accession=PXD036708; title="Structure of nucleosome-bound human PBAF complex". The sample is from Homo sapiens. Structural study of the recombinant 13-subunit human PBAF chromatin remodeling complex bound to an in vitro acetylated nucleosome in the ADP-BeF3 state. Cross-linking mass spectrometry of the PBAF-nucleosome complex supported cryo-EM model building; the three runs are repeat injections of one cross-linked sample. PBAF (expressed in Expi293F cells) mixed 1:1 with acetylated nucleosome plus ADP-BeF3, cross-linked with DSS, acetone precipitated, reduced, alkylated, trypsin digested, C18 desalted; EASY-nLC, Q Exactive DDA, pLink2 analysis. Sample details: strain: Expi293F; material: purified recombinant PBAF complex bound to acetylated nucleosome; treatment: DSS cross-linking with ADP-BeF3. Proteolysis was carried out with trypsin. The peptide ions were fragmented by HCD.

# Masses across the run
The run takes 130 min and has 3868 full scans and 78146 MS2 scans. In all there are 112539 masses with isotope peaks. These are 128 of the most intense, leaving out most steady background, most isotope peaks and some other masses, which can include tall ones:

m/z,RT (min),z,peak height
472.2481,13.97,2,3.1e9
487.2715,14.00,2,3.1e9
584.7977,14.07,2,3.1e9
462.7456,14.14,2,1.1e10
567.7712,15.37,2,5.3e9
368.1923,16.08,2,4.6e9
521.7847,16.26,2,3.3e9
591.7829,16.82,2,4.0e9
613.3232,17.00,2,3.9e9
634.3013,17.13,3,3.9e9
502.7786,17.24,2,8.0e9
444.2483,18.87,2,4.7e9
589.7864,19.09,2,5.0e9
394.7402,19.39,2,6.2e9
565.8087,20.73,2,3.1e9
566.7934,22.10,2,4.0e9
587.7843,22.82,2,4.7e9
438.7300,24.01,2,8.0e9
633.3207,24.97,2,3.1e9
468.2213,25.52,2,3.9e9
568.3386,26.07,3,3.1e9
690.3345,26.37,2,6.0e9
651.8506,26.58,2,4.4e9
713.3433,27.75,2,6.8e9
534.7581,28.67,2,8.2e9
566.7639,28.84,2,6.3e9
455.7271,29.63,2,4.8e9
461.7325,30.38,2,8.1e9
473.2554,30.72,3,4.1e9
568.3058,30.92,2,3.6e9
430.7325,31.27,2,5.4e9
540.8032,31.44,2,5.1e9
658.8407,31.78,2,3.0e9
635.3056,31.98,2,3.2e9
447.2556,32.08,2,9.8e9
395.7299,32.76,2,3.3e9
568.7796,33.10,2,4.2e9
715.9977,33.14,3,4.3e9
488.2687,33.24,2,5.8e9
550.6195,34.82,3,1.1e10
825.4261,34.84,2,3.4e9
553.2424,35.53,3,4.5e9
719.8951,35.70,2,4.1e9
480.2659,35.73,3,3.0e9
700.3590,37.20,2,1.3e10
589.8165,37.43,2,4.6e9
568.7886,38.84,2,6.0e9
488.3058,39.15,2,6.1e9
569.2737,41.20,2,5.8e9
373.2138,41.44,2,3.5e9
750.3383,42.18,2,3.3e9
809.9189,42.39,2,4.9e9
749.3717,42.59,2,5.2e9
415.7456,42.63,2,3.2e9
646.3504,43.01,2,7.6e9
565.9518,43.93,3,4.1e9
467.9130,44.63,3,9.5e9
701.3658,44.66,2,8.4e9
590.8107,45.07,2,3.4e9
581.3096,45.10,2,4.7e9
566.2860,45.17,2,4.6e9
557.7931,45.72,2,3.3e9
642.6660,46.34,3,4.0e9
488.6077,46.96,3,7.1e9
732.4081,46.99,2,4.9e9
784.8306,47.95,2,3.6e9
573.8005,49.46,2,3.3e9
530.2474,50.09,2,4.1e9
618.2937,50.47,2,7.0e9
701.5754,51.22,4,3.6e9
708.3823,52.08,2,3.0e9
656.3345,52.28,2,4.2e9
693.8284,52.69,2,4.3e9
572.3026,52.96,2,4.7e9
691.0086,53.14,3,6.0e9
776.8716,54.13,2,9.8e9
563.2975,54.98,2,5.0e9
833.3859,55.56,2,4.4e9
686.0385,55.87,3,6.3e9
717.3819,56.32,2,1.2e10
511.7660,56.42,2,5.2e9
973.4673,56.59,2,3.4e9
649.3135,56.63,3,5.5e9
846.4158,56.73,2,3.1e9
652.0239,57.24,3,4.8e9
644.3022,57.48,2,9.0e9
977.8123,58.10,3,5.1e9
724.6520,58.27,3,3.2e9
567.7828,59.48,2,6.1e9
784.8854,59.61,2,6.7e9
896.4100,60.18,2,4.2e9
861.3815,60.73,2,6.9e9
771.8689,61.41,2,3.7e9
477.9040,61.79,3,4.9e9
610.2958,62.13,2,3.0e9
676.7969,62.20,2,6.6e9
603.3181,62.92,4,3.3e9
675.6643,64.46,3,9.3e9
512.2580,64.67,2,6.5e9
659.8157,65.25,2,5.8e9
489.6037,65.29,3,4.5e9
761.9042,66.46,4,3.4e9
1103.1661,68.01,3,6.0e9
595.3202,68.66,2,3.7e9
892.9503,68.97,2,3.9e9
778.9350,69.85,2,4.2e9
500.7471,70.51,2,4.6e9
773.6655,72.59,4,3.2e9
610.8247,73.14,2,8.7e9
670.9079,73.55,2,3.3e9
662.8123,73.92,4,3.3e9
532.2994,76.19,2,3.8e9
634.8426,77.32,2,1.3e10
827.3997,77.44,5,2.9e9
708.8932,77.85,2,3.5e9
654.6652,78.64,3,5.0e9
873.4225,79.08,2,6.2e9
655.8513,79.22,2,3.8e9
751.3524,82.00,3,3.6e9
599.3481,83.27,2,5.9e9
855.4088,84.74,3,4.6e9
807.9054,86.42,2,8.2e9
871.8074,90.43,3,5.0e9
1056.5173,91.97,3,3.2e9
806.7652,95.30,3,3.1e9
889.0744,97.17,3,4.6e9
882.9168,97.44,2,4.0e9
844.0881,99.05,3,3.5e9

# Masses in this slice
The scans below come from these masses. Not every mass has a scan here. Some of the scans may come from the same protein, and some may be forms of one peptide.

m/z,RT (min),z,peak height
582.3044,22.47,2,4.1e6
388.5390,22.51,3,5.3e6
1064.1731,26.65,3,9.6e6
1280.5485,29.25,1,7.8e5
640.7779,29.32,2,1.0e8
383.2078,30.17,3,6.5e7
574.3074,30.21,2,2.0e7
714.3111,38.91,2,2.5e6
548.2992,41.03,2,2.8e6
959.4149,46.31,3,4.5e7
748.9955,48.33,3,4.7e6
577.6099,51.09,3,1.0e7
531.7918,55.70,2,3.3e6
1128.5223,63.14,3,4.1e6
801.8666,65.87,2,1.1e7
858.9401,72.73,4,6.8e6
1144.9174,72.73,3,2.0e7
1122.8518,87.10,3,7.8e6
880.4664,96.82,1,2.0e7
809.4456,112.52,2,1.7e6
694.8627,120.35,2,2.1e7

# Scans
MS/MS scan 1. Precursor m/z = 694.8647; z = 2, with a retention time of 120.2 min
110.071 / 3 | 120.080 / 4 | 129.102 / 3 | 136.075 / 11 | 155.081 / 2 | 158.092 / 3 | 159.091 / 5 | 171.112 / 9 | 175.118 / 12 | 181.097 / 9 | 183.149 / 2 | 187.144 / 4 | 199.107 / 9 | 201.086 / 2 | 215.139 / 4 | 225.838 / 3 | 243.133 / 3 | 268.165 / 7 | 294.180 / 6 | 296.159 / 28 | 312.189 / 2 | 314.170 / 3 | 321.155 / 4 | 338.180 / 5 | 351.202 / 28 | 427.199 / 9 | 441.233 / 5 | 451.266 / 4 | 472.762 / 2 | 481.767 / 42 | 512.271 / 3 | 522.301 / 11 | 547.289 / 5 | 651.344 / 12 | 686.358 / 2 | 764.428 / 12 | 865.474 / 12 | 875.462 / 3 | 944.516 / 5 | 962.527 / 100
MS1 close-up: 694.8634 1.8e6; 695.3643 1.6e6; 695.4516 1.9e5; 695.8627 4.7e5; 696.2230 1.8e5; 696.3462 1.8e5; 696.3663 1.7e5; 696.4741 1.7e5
Likeliest peptide: (-17.03)-QALMPTLEALYR - 0.99
Annotated peaks: imm(Y) 136.08 | a2+ 155.08 | y1-NH3+ 158.09 | int PT-CO 171.11 | y1+ 175.12 | int PT-H2O 181.10 | int TL-CO 187.14 | int PT 199.11 | int EA 201.09 | int TL 215.14 | int LE 243.13 | a3+ 268.17 | int PTL-H2O 294.18 | b3+ 296.16 | int PTL 312.19 | int LEA 314.17 | y2-NH3+ 321.16 | y2+ 338.18 | b4+ 427.20 | int PTLE 441.23 | y3+ 451.27 | y8-H2O++ 472.76 | y8++ 481.77 | int PTLEA 512.27 | y4+ 522.30 | y9++ 547.29 | y5+ 651.34 | y6+ 764.43 | y7+ 865.47 | y8-H2O+ 944.52 | y8+ 962.53

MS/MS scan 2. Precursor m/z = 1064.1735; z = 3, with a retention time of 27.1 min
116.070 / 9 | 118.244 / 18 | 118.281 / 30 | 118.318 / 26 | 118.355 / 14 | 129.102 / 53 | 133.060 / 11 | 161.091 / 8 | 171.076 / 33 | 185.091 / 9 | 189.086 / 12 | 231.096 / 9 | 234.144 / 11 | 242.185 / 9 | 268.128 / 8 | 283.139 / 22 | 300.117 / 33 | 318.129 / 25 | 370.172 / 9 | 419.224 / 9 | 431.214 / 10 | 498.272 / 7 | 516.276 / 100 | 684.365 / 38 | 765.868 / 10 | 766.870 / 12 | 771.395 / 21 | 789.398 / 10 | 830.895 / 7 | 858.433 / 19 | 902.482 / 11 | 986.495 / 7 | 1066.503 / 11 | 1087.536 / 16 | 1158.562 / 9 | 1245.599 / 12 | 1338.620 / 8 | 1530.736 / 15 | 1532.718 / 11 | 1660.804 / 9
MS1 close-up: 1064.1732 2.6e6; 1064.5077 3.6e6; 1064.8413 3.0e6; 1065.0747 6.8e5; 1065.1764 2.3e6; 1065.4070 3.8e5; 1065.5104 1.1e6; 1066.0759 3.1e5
Likeliest peptide: STELKTEIKEEEDQPSTSATQSSPAPGQSK - 0.99
Annotated peaks: y1-H2O+ 129.10 | a2+ 161.09 | b2-H2O+ 171.08 | int PS 185.09 | b2+ 189.09 | int TE 231.10 | y2+ 234.14 | int LK 242.19 | int PGQ 283.14 | b3-H2O+ 300.12 | b3+ 318.13 | int PGQS 370.17 | y4+ 419.22 | b4+ 431.21 | y5-H2O+ 498.27 | y5+ 516.28 | y7+ 684.37 | y16++ 765.87 | b13++ 766.87 | y8+ 771.40 | b7+ 789.40 | b14++ 830.90 | y9+ 858.43 | b8+ 902.48 | y10+ 986.50 | y11+ 1087.54 | y12+ 1158.56 | y13+ 1245.60 | y16+ 1530.74 | b13+ 1532.72 | b14+ 1660.80

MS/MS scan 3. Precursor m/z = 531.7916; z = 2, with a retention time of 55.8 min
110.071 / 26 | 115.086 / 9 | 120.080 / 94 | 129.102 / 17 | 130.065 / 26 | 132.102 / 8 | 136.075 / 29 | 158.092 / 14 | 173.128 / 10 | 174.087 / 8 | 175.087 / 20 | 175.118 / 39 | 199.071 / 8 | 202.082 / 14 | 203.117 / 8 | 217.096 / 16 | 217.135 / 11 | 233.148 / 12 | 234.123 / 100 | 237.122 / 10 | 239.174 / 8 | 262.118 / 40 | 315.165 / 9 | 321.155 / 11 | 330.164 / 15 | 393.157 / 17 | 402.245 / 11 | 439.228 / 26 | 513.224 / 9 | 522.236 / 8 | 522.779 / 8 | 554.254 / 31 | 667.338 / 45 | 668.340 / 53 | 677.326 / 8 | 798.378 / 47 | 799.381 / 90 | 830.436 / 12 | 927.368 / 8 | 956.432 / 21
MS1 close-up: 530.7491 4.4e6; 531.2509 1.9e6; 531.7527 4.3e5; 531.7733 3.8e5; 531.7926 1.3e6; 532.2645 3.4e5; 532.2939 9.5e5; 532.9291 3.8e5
Likeliest peptide: no confident match

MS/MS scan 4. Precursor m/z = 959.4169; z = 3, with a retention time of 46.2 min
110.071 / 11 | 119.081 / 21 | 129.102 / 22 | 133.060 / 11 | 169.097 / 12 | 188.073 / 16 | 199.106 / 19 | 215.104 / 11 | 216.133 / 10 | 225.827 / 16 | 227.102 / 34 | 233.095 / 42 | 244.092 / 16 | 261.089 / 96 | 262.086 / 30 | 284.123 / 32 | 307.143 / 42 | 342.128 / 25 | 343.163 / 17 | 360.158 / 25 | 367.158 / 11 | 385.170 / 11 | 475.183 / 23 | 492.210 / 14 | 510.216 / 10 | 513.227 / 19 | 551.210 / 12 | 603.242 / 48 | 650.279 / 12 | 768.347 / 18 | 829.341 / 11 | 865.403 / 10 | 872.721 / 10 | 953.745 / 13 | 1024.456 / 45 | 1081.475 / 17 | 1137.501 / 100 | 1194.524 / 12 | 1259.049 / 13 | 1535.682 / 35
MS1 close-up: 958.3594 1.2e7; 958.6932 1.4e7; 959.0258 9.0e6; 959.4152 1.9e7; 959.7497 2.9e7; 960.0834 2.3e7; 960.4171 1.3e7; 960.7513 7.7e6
Likeliest peptide: MEVDQPEPADTQPEDISESKVEDC(+57.02)K - 0.90
Annotated peaks: y1-H2O+ 129.10 | int PA 169.10 | int PE-CO 199.11 | int VD 215.10 | int SK 216.13 | int PE 227.10 | a2+ 233.10 | int DQ 244.09 | b2+ 261.09 | int PAD 284.12 | y2+ 307.14 | int PED 342.13 | b3+ 360.16 | int PADT 385.17 | b4+ 475.18 | int PEPAD 510.22 | int PADTQ 513.23 | y4+ 551.21 | b5+ 603.24 | y5+ 650.28 | y13++ 768.35 | b7+ 829.34 | y7+ 865.40 | y23+++ 872.72 | prec-NH3+++ 953.75 | y18++ 1024.46 | y9+ 1081.48 | y20++ 1137.50 | y22++ 1259.05 | y13+ 1535.68

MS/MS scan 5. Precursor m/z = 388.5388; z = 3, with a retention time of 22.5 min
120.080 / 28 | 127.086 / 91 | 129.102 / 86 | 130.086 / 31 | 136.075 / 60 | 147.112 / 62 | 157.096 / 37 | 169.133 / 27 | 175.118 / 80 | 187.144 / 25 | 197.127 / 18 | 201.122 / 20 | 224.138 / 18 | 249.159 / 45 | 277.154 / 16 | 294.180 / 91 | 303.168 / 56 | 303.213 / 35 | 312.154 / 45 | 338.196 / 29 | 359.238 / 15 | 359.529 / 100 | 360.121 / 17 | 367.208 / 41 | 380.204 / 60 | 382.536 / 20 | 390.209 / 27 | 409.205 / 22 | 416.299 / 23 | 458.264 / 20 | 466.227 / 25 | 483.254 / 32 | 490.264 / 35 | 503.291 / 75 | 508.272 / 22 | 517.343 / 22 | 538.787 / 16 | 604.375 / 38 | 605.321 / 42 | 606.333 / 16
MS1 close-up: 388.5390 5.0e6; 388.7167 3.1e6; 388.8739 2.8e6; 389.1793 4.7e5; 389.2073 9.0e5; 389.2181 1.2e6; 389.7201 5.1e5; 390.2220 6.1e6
Likeliest peptide: SPM(+15.99)DLSTIKR - 0.99
Annotated peaks: a2+ 157.10 | y1+ 175.12 | y5-NH3++ 294.18 | y2+ 303.21 | y9+++ 359.53 | int PM(+15.99)D 360.12 | prec-CH4SO+++ 367.21 | prec-H2O+++ 382.54 | y3+ 416.30 | y8-CH4SO++ 458.26 | y8++ 490.26 | y4+ 517.34 | y9++ 538.79 | y5+ 604.38

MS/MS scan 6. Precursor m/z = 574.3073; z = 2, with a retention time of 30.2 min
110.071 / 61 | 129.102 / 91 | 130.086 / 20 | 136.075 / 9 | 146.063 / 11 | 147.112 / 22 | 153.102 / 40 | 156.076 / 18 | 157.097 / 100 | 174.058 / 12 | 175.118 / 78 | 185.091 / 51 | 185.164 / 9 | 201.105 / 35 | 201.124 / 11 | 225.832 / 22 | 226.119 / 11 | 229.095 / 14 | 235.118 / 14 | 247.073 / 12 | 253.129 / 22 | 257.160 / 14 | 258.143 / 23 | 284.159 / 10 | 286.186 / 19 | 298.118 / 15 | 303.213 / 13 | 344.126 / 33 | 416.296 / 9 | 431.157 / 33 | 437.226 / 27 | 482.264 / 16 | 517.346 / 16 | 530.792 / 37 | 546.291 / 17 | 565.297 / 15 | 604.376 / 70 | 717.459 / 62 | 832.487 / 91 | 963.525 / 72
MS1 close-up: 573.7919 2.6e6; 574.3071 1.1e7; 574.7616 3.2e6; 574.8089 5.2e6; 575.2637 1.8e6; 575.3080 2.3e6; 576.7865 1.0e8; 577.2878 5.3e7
Compared with scan 5, the neutral mass is about 15.99 Da lighter. Shared peaks include scan 5's y1+, y2+, y3+, y4+ and y5+. Shifted by that mass, divided by the ion's charge: that scan's y8++ to 482.26, y9++ to 530.79.
Likeliest peptide: SPMDLSTIKR - 0.99
Annotated peaks: a2+ 157.10 | y1+ 175.12 | b2+ 185.09 | int LS 201.12 | int MD 247.07 | y2-NH3+ 286.19 | b3-H2O+ 298.12 | y2+ 303.21 | int PMD 344.13 | y3+ 416.30 | b4+ 431.16 | y8++ 482.26 | y4+ 517.35 | y9++ 530.79 | prec-H2O++ 565.30 | y5+ 604.38 | y6+ 717.46 | y7+ 832.49 | y8+ 963.53

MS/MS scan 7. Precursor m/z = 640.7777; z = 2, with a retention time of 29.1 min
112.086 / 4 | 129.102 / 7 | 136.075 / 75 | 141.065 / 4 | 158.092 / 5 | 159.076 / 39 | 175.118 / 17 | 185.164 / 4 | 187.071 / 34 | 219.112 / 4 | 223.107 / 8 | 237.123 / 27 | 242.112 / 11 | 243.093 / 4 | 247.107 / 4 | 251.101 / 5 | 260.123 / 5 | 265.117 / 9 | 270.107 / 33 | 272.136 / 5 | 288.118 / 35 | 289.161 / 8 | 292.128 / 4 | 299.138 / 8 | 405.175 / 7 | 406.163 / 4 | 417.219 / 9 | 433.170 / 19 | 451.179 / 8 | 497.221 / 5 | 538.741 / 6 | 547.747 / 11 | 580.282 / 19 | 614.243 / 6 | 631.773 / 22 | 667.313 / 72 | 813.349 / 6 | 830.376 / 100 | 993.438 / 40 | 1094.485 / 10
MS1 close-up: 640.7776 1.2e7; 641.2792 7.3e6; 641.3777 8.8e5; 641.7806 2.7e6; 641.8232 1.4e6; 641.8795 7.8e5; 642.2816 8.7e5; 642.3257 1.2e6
Likeliest peptide: DATYYSYQNR - 0.99
Annotated peaks: imm(R-NH3) 112.09 | imm(Y) 136.08 | y1-NH3+ 158.09 | a2+ 159.08 | y1+ 175.12 | b2+ 187.07 | int YS-CO 223.11 | int TY-CO 237.12 | int TY-H2O 247.11 | int YS 251.10 | a3+ 260.12 | int TY 265.12 | b3-H2O+ 270.11 | y2-NH3+ 272.14 | b3+ 288.12 | y2+ 289.16 | int YQ 292.13 | y3+ 417.22 | b4-H2O+ 433.17 | b4+ 451.18 | y7++ 497.22 | y8-H2O++ 538.74 | y8++ 547.75 | y4+ 580.28 | b5+ 614.24 | prec-H2O++ 631.77 | y5+ 667.31 | y6-NH3+ 813.35 | y6+ 830.38 | y7+ 993.44 | y8+ 1094.49

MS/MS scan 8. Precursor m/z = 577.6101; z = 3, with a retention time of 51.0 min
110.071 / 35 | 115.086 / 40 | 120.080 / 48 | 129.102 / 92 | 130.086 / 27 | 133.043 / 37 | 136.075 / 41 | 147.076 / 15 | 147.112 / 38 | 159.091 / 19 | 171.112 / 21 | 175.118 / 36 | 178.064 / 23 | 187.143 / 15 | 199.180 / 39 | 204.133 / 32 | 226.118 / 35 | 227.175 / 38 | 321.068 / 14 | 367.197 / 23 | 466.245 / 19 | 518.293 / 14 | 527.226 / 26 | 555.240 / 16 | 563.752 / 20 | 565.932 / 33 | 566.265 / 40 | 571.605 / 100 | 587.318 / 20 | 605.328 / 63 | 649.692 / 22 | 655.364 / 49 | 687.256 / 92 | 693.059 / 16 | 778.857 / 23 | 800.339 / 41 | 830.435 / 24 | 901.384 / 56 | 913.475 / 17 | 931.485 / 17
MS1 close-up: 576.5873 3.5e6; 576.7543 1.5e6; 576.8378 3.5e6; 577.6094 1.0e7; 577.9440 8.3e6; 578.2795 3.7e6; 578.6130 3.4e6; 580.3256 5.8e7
Likeliest peptide: KLEFSPQTLC(+57.02)C(+57.02)YGK - 0.99
Annotated peaks: imm(F) 120.08 | y1-H2O+ 129.10 | y1-NH3+ 130.09 | imm(C(cam)) 133.04 | imm(Y) 136.08 | y1+ 147.11 | y2+ 204.13 | int PQ 226.12 | int C(+57.02)C(+57.02) 321.07 | y3+ 367.20 | b8++ 466.25 | b4+ 518.29 | y4+ 527.23 | y9-NH3++ 555.24 | y9++ 563.75 | prec-H2O+++ 571.61 | b5-H2O+ 587.32 | b5+ 605.33 | y5+ 687.26 | y6+ 800.34 | b7+ 830.44 | y7+ 901.38 | b8-H2O+ 913.48 | b8+ 931.49

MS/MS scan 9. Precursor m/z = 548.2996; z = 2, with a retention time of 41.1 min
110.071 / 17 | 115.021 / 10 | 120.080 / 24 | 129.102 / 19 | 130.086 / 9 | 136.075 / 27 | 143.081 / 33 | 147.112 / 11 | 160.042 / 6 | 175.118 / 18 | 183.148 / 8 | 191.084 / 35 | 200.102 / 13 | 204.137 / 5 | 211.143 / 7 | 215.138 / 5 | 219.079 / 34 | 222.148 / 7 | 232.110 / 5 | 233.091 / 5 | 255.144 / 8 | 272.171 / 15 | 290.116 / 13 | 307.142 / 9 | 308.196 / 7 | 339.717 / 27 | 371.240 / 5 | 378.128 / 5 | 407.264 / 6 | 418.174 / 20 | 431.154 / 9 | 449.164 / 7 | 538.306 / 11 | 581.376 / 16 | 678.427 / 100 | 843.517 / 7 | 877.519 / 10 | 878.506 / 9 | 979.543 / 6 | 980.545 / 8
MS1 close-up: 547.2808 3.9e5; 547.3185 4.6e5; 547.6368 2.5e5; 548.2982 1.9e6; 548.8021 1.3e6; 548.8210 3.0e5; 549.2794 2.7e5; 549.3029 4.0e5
Likeliest peptide: SMAQPPIVPR - 0.99
Annotated peaks: y1+ 175.12 | int PI-CO 183.15 | a2+ 191.08 | int AQ 200.10 | int PI 211.14 | b2+ 219.08 | y2-NH3+ 255.14 | y2+ 272.17 | b3+ 290.12 | int PPI 308.20 | y6++ 339.72 | y3+ 371.24 | int PPIV 407.26 | b4+ 418.17 | y5+ 581.38 | y6+ 678.43 | y8+ 877.52

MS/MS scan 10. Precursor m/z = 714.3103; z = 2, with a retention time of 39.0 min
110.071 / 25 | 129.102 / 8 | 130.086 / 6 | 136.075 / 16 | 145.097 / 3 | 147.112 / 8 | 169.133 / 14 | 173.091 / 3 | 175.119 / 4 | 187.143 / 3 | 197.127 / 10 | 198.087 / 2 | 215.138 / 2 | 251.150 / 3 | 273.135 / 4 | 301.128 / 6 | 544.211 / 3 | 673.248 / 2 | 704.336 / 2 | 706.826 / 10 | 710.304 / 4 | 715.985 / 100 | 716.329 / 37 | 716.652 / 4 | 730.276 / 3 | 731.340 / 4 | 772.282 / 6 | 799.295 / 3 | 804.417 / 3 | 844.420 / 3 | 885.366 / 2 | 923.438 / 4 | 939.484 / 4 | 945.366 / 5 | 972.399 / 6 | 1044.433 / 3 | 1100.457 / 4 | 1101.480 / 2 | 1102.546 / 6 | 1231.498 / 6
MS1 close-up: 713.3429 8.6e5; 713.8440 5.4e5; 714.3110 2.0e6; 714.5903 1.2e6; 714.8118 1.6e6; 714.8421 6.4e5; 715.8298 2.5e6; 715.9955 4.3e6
Likeliest peptide: PVMQSLGYC(+57.02)C(+57.02)GR - 0.95
Annotated peaks: imm(Y) 136.08 | a2+ 169.13 | y1+ 175.12 | b2+ 197.13 | y6+ 772.28 | y7+ 885.37 | y8+ 972.40 | y9+ 1100.46 | y10+ 1231.50

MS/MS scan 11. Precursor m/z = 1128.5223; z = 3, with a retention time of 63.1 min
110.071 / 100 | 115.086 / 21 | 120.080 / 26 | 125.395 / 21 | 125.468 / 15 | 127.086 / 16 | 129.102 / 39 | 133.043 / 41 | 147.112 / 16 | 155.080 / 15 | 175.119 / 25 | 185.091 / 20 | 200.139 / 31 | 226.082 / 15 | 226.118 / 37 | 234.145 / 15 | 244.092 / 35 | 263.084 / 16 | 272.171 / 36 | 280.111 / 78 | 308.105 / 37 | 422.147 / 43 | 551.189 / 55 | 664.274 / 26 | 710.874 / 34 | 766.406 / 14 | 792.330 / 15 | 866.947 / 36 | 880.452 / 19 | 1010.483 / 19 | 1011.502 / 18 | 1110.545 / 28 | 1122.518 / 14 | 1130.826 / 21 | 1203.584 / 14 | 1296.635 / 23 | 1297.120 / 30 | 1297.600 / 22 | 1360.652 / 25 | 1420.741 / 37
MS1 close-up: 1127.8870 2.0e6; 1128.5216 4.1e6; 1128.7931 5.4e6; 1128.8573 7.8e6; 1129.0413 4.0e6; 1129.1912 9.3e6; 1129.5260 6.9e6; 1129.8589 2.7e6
Likeliest peptide: C(+57.02)FNEIQGESVSLGDDPSQPQTTINKEQFSK - 0.90
Annotated peaks: imm(F) 120.08 | y1-H2O+ 129.10 | a1+ 133.04 | y1+ 147.11 | int PS 185.09 | int NE-H2O 226.08 | int QP 226.12 | y2+ 234.15 | int NE 244.09 | a2+ 280.11 | b2+ 308.11 | b3+ 422.15 | b4+ 551.19 | b5+ 664.27 | y12++ 710.87 | y6+ 766.41 | b6+ 792.33 | y15++ 866.95 | y7+ 880.45 | y18++ 1010.48 | y20++ 1110.55 | prec-H2O+++ 1122.52 | y22++ 1203.58 | y24++ 1296.64 | y25++ 1360.65 | y12+ 1420.74

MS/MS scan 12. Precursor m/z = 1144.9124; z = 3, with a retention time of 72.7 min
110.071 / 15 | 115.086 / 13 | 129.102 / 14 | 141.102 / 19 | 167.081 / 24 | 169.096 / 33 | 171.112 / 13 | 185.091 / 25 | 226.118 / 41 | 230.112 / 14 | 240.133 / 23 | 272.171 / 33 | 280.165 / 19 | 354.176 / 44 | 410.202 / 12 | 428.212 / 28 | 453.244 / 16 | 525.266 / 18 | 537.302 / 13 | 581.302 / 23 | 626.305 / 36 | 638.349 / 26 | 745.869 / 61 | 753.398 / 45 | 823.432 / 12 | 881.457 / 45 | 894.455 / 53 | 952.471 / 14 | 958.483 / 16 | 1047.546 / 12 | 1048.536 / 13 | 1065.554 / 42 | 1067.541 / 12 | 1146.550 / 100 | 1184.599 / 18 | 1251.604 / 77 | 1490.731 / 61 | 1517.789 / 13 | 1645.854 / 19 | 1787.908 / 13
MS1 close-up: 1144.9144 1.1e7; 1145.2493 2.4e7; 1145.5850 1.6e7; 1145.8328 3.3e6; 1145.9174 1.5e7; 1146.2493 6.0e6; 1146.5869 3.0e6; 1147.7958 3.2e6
Likeliest peptide: QTPTPPTTQLPQQVQPSLPAAPSADQPQQQPR - 0.90
Annotated peaks: int PA-CO 141.10 | int PS-H2O 167.08 | int PA 169.10 | int PS 185.09 | int PQ 226.12 | b2+ 230.11 | int PAA 240.13 | y2+ 272.17 | int PQQ 354.18 | b4-H2O+ 410.20 | b4+ 428.21 | int PQQV 453.24 | b5+ 525.27 | int PSLPAA 537.30 | int PQQVQ 581.30 | y11++ 626.31 | int PPTTQL 638.35 | y14++ 745.87 | y6+ 753.40 | y7+ 881.46 | y17++ 894.46 | b9+ 952.47 | y18++ 958.48 | b10-H2O+ 1047.55 | b10-NH3+ 1048.54 | b10+ 1065.55 | y22++ 1184.60 | y11+ 1251.60 | y14+ 1490.73 | b14+ 1517.79 | b15+ 1645.85 | y17+ 1787.91

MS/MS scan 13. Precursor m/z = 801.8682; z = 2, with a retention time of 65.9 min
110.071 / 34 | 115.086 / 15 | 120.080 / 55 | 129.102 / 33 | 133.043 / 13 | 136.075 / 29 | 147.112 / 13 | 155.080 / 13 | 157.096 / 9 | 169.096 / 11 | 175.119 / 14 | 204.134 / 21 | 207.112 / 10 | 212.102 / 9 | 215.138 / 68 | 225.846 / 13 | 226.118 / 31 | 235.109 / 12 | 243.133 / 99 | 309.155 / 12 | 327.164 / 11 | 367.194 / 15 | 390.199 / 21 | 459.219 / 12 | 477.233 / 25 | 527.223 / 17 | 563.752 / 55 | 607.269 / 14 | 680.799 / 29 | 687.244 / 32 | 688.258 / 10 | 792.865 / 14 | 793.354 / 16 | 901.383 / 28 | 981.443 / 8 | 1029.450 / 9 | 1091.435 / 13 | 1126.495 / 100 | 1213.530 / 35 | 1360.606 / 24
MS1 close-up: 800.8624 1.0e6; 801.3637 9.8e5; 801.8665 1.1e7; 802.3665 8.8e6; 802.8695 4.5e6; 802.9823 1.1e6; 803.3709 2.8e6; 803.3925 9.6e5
Compared with scan 8, this peptide measures about 128.09 Da lighter. The peaks in common include that scan's y1+, y2+, y3+, y4+, y7+ and y9++. Shifted by that mass: that scan's b4+ to 390.20 (b3+ here), b5+ to 477.23 (b4+ here).
Likeliest peptide: LEFSPQTLC(+57.02)C(+57.02)YGK - 0.99
Annotated peaks: imm(F) 120.08 | y1-H2O+ 129.10 | imm(C(cam)) 133.04 | imm(Y) 136.08 | y1+ 147.11 | y2+ 204.13 | int FS-CO 207.11 | a2+ 215.14 | int PQ 226.12 | int FS 235.11 | b2+ 243.13 | int PQT-H2O 309.16 | int PQT 327.16 | y3+ 367.19 | b3+ 390.20 | b4-H2O+ 459.22 | b4+ 477.23 | y4+ 527.22 | y9++ 563.75 | y10++ 607.27 | y11++ 680.80 | prec-H2O++ 792.87 | prec-NH3++ 793.35 | y7+ 901.38 | y8+ 1029.45 | y9+ 1126.50 | y10+ 1213.53 | y11+ 1360.61

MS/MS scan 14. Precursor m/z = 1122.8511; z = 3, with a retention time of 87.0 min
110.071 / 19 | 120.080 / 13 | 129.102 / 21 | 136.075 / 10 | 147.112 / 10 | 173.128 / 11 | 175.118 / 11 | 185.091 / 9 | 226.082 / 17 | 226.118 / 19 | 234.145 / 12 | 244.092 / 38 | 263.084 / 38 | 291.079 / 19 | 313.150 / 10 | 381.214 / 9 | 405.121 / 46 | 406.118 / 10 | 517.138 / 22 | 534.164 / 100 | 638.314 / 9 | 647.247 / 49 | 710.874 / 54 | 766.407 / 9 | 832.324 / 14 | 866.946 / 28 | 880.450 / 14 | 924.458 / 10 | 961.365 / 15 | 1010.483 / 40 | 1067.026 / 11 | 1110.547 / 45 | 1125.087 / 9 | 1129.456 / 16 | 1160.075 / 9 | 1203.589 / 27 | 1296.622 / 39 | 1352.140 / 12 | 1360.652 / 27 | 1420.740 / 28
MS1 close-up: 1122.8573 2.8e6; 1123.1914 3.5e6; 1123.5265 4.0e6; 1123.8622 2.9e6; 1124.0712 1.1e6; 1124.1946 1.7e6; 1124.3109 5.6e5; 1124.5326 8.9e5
Against scan 11, the neutral mass is about 17.01 Da lighter. Shared peaks include scan 11's y12+, y12++, y15++, y18++, y20++, y22++, y24++ and y25++. Moved by the same mass: that scan's b4+ to 534.16, b5+ to 647.25.
Likeliest peptide: C(+39.99)FNEIQGESVSLGDDPSQPQTTINKEQFSK - 0.75
Annotated peaks: imm(F) 120.08 | y1-H2O+ 129.10 | y1+ 147.11 | int PS 185.09 | int NE-H2O 226.08 | int QP 226.12 | y2+ 234.15 | int NE 244.09 | a2+ 263.08 | b2+ 291.08 | int PSQ 313.15 | y3+ 381.21 | b3+ 405.12 | b4-NH3+ 517.14 | b4+ 534.16 | y5+ 638.31 | b5+ 647.25 | y12++ 710.87 | y6+ 766.41 | b7+ 832.32 | y15++ 866.95 | y7+ 880.45 | y16++ 924.46 | b8+ 961.37 | y18++ 1010.48 | y19++ 1067.03 | y20++ 1110.55 | b10-H2O+ 1129.46 | y21++ 1160.08 | y22++ 1203.59 | y24++ 1296.62 | y25-NH3++ 1352.14 | y25++ 1360.65 | y12+ 1420.74

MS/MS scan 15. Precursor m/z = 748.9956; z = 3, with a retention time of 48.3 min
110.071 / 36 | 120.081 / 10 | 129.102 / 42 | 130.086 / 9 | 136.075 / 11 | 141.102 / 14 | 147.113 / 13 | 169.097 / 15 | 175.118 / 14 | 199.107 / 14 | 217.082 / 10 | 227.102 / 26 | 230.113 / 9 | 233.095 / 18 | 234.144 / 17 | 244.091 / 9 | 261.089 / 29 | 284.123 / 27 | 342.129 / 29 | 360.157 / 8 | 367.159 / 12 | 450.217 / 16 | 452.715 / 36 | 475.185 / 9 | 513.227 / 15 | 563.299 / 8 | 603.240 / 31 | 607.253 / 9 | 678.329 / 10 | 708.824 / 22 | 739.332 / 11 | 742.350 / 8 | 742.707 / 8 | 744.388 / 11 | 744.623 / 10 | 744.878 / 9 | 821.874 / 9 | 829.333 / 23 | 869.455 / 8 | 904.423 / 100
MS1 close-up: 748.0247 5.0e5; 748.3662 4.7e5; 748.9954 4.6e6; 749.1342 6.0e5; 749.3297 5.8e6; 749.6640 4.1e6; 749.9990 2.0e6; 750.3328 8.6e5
Relative to scan 4, the neutral mass is about 631.26 Da lighter. The peaks in common include scan 4's b2+, b3+, b4+, b5+ and b7+. Moved by the same mass, divided by the ion's charge: scan 4's y7+ to 234.14 (y2+ here), y9+ to 450.22 (y4+ here), y13+ to 904.42 (y8+ here), y13++ to 452.72 (y8++ here), y18++ to 708.82 (y13++ here).
Likeliest peptide: MEVDQPEPADTQPEDISESK - 0.99
Annotated peaks: y1-H2O+ 129.10 | y1-NH3+ 130.09 | int PA-CO 141.10 | y1+ 147.11 | int PA 169.10 | int PE-CO 199.11 | int DT 217.08 | int PE 227.10 | int TQ 230.11 | a2+ 233.10 | y2+ 234.14 | int DQ 244.09 | b2+ 261.09 | int PAD 284.12 | int PED 342.13 | b3+ 360.16 | y4+ 450.22 | y8++ 452.72 | b4+ 475.19 | int PADTQ 513.23 | y5+ 563.30 | b5+ 603.24 | y6+ 678.33 | y13++ 708.82 | y15++ 821.87 | b7+ 829.33 | y8+ 904.42

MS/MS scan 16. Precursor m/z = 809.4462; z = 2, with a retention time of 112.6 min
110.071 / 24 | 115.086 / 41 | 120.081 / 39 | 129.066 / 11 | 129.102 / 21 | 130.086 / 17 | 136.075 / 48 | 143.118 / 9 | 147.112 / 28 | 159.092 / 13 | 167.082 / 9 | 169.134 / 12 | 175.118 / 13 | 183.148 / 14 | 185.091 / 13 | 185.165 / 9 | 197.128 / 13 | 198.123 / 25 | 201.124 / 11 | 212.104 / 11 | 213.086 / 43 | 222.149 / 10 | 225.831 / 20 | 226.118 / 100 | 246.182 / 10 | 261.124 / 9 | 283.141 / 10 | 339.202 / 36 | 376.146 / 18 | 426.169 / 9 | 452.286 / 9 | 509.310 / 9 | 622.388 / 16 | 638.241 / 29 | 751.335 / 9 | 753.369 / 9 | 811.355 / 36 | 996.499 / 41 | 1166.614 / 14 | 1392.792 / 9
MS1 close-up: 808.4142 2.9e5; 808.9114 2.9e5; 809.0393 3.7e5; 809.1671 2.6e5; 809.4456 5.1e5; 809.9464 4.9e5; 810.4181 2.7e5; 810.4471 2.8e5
Likeliest peptide: PQLLGIPDYFDIVK - 0.99
Annotated peaks: imm(F) 120.08 | y1-H2O+ 129.10 | y1-NH3+ 130.09 | imm(Y) 136.08 | y1+ 147.11 | int PD-CO 185.09 | a2+ 198.12 | int PD 213.09 | b2+ 226.12 | y2+ 246.18 | b3+ 339.20 | int DYF 426.17 | b4+ 452.29 | b5+ 509.31 | b6+ 622.39 | int PDYFD 638.24 | y8+ 996.50 | y10+ 1166.61 | y12+ 1392.79

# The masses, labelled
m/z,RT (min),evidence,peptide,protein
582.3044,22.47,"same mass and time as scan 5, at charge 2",SPM(+15.99)DLSTIKR,EP300
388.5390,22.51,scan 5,SPM(+15.99)DLSTIKR,EP300
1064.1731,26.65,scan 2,STELKTEIKEEEDQPSTSATQSSPAPGQSK,EP300
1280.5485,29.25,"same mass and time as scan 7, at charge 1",DATYYSYQNR,EP300
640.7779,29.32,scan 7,DATYYSYQNR,EP300
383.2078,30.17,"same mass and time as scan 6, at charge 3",SPMDLSTIKR,EP300
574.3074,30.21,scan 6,SPMDLSTIKR,EP300
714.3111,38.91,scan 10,PVMQSLGYC(+57.02)C(+57.02)GR,EP300 (or a close relative)
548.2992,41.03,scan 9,SMAQPPIVPR,EP300
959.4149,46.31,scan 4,MEVDQPEPADTQPEDISESKVEDC(+57.02)K,EP300
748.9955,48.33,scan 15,MEVDQPEPADTQPEDISESK,EP300
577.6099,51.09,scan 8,KLEFSPQTLC(+57.02)C(+57.02)YGK,EP300
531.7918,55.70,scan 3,unknown,-
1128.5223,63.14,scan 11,C(+57.02)FNEIQGESVSLGDDPSQPQTTINKEQFSK,EP300
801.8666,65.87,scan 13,LEFSPQTLC(+57.02)C(+57.02)YGK,EP300
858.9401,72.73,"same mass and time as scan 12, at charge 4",QTPTPPTTQLPQQVQPSLPAAPSADQPQQQPR,EP300
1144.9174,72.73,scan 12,QTPTPPTTQLPQQVQPSLPAAPSADQPQQQPR,EP300
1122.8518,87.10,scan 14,C(+39.99)FNEIQGESVSLGDDPSQPQTTINKEQFSK (uncertain),"EP300, if the peptide is right"
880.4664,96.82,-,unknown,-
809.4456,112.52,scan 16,PQLLGIPDYFDIVK,EP300 (or a close relative)
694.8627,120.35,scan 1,(-17.03)-QALMPTLEALYR,EP300 (or a close relative)

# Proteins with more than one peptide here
- Scans 1, 2, 4, 5, 6, 7, 8, 9, 10, 11, 12, 13, 15 and 16: 13 peptides of Histone acetyltransferase p300 (EP300, Q09472). These scans cover residues 719-728, 884-915, 982-1006, 1016-1045, 1056-1067, 1081-1104, 1155-1180, 1188-1197 and 1204-1233 of its 2414 residues. 3 of the peptides could also come from a close relative. Scan 14 may belong here too.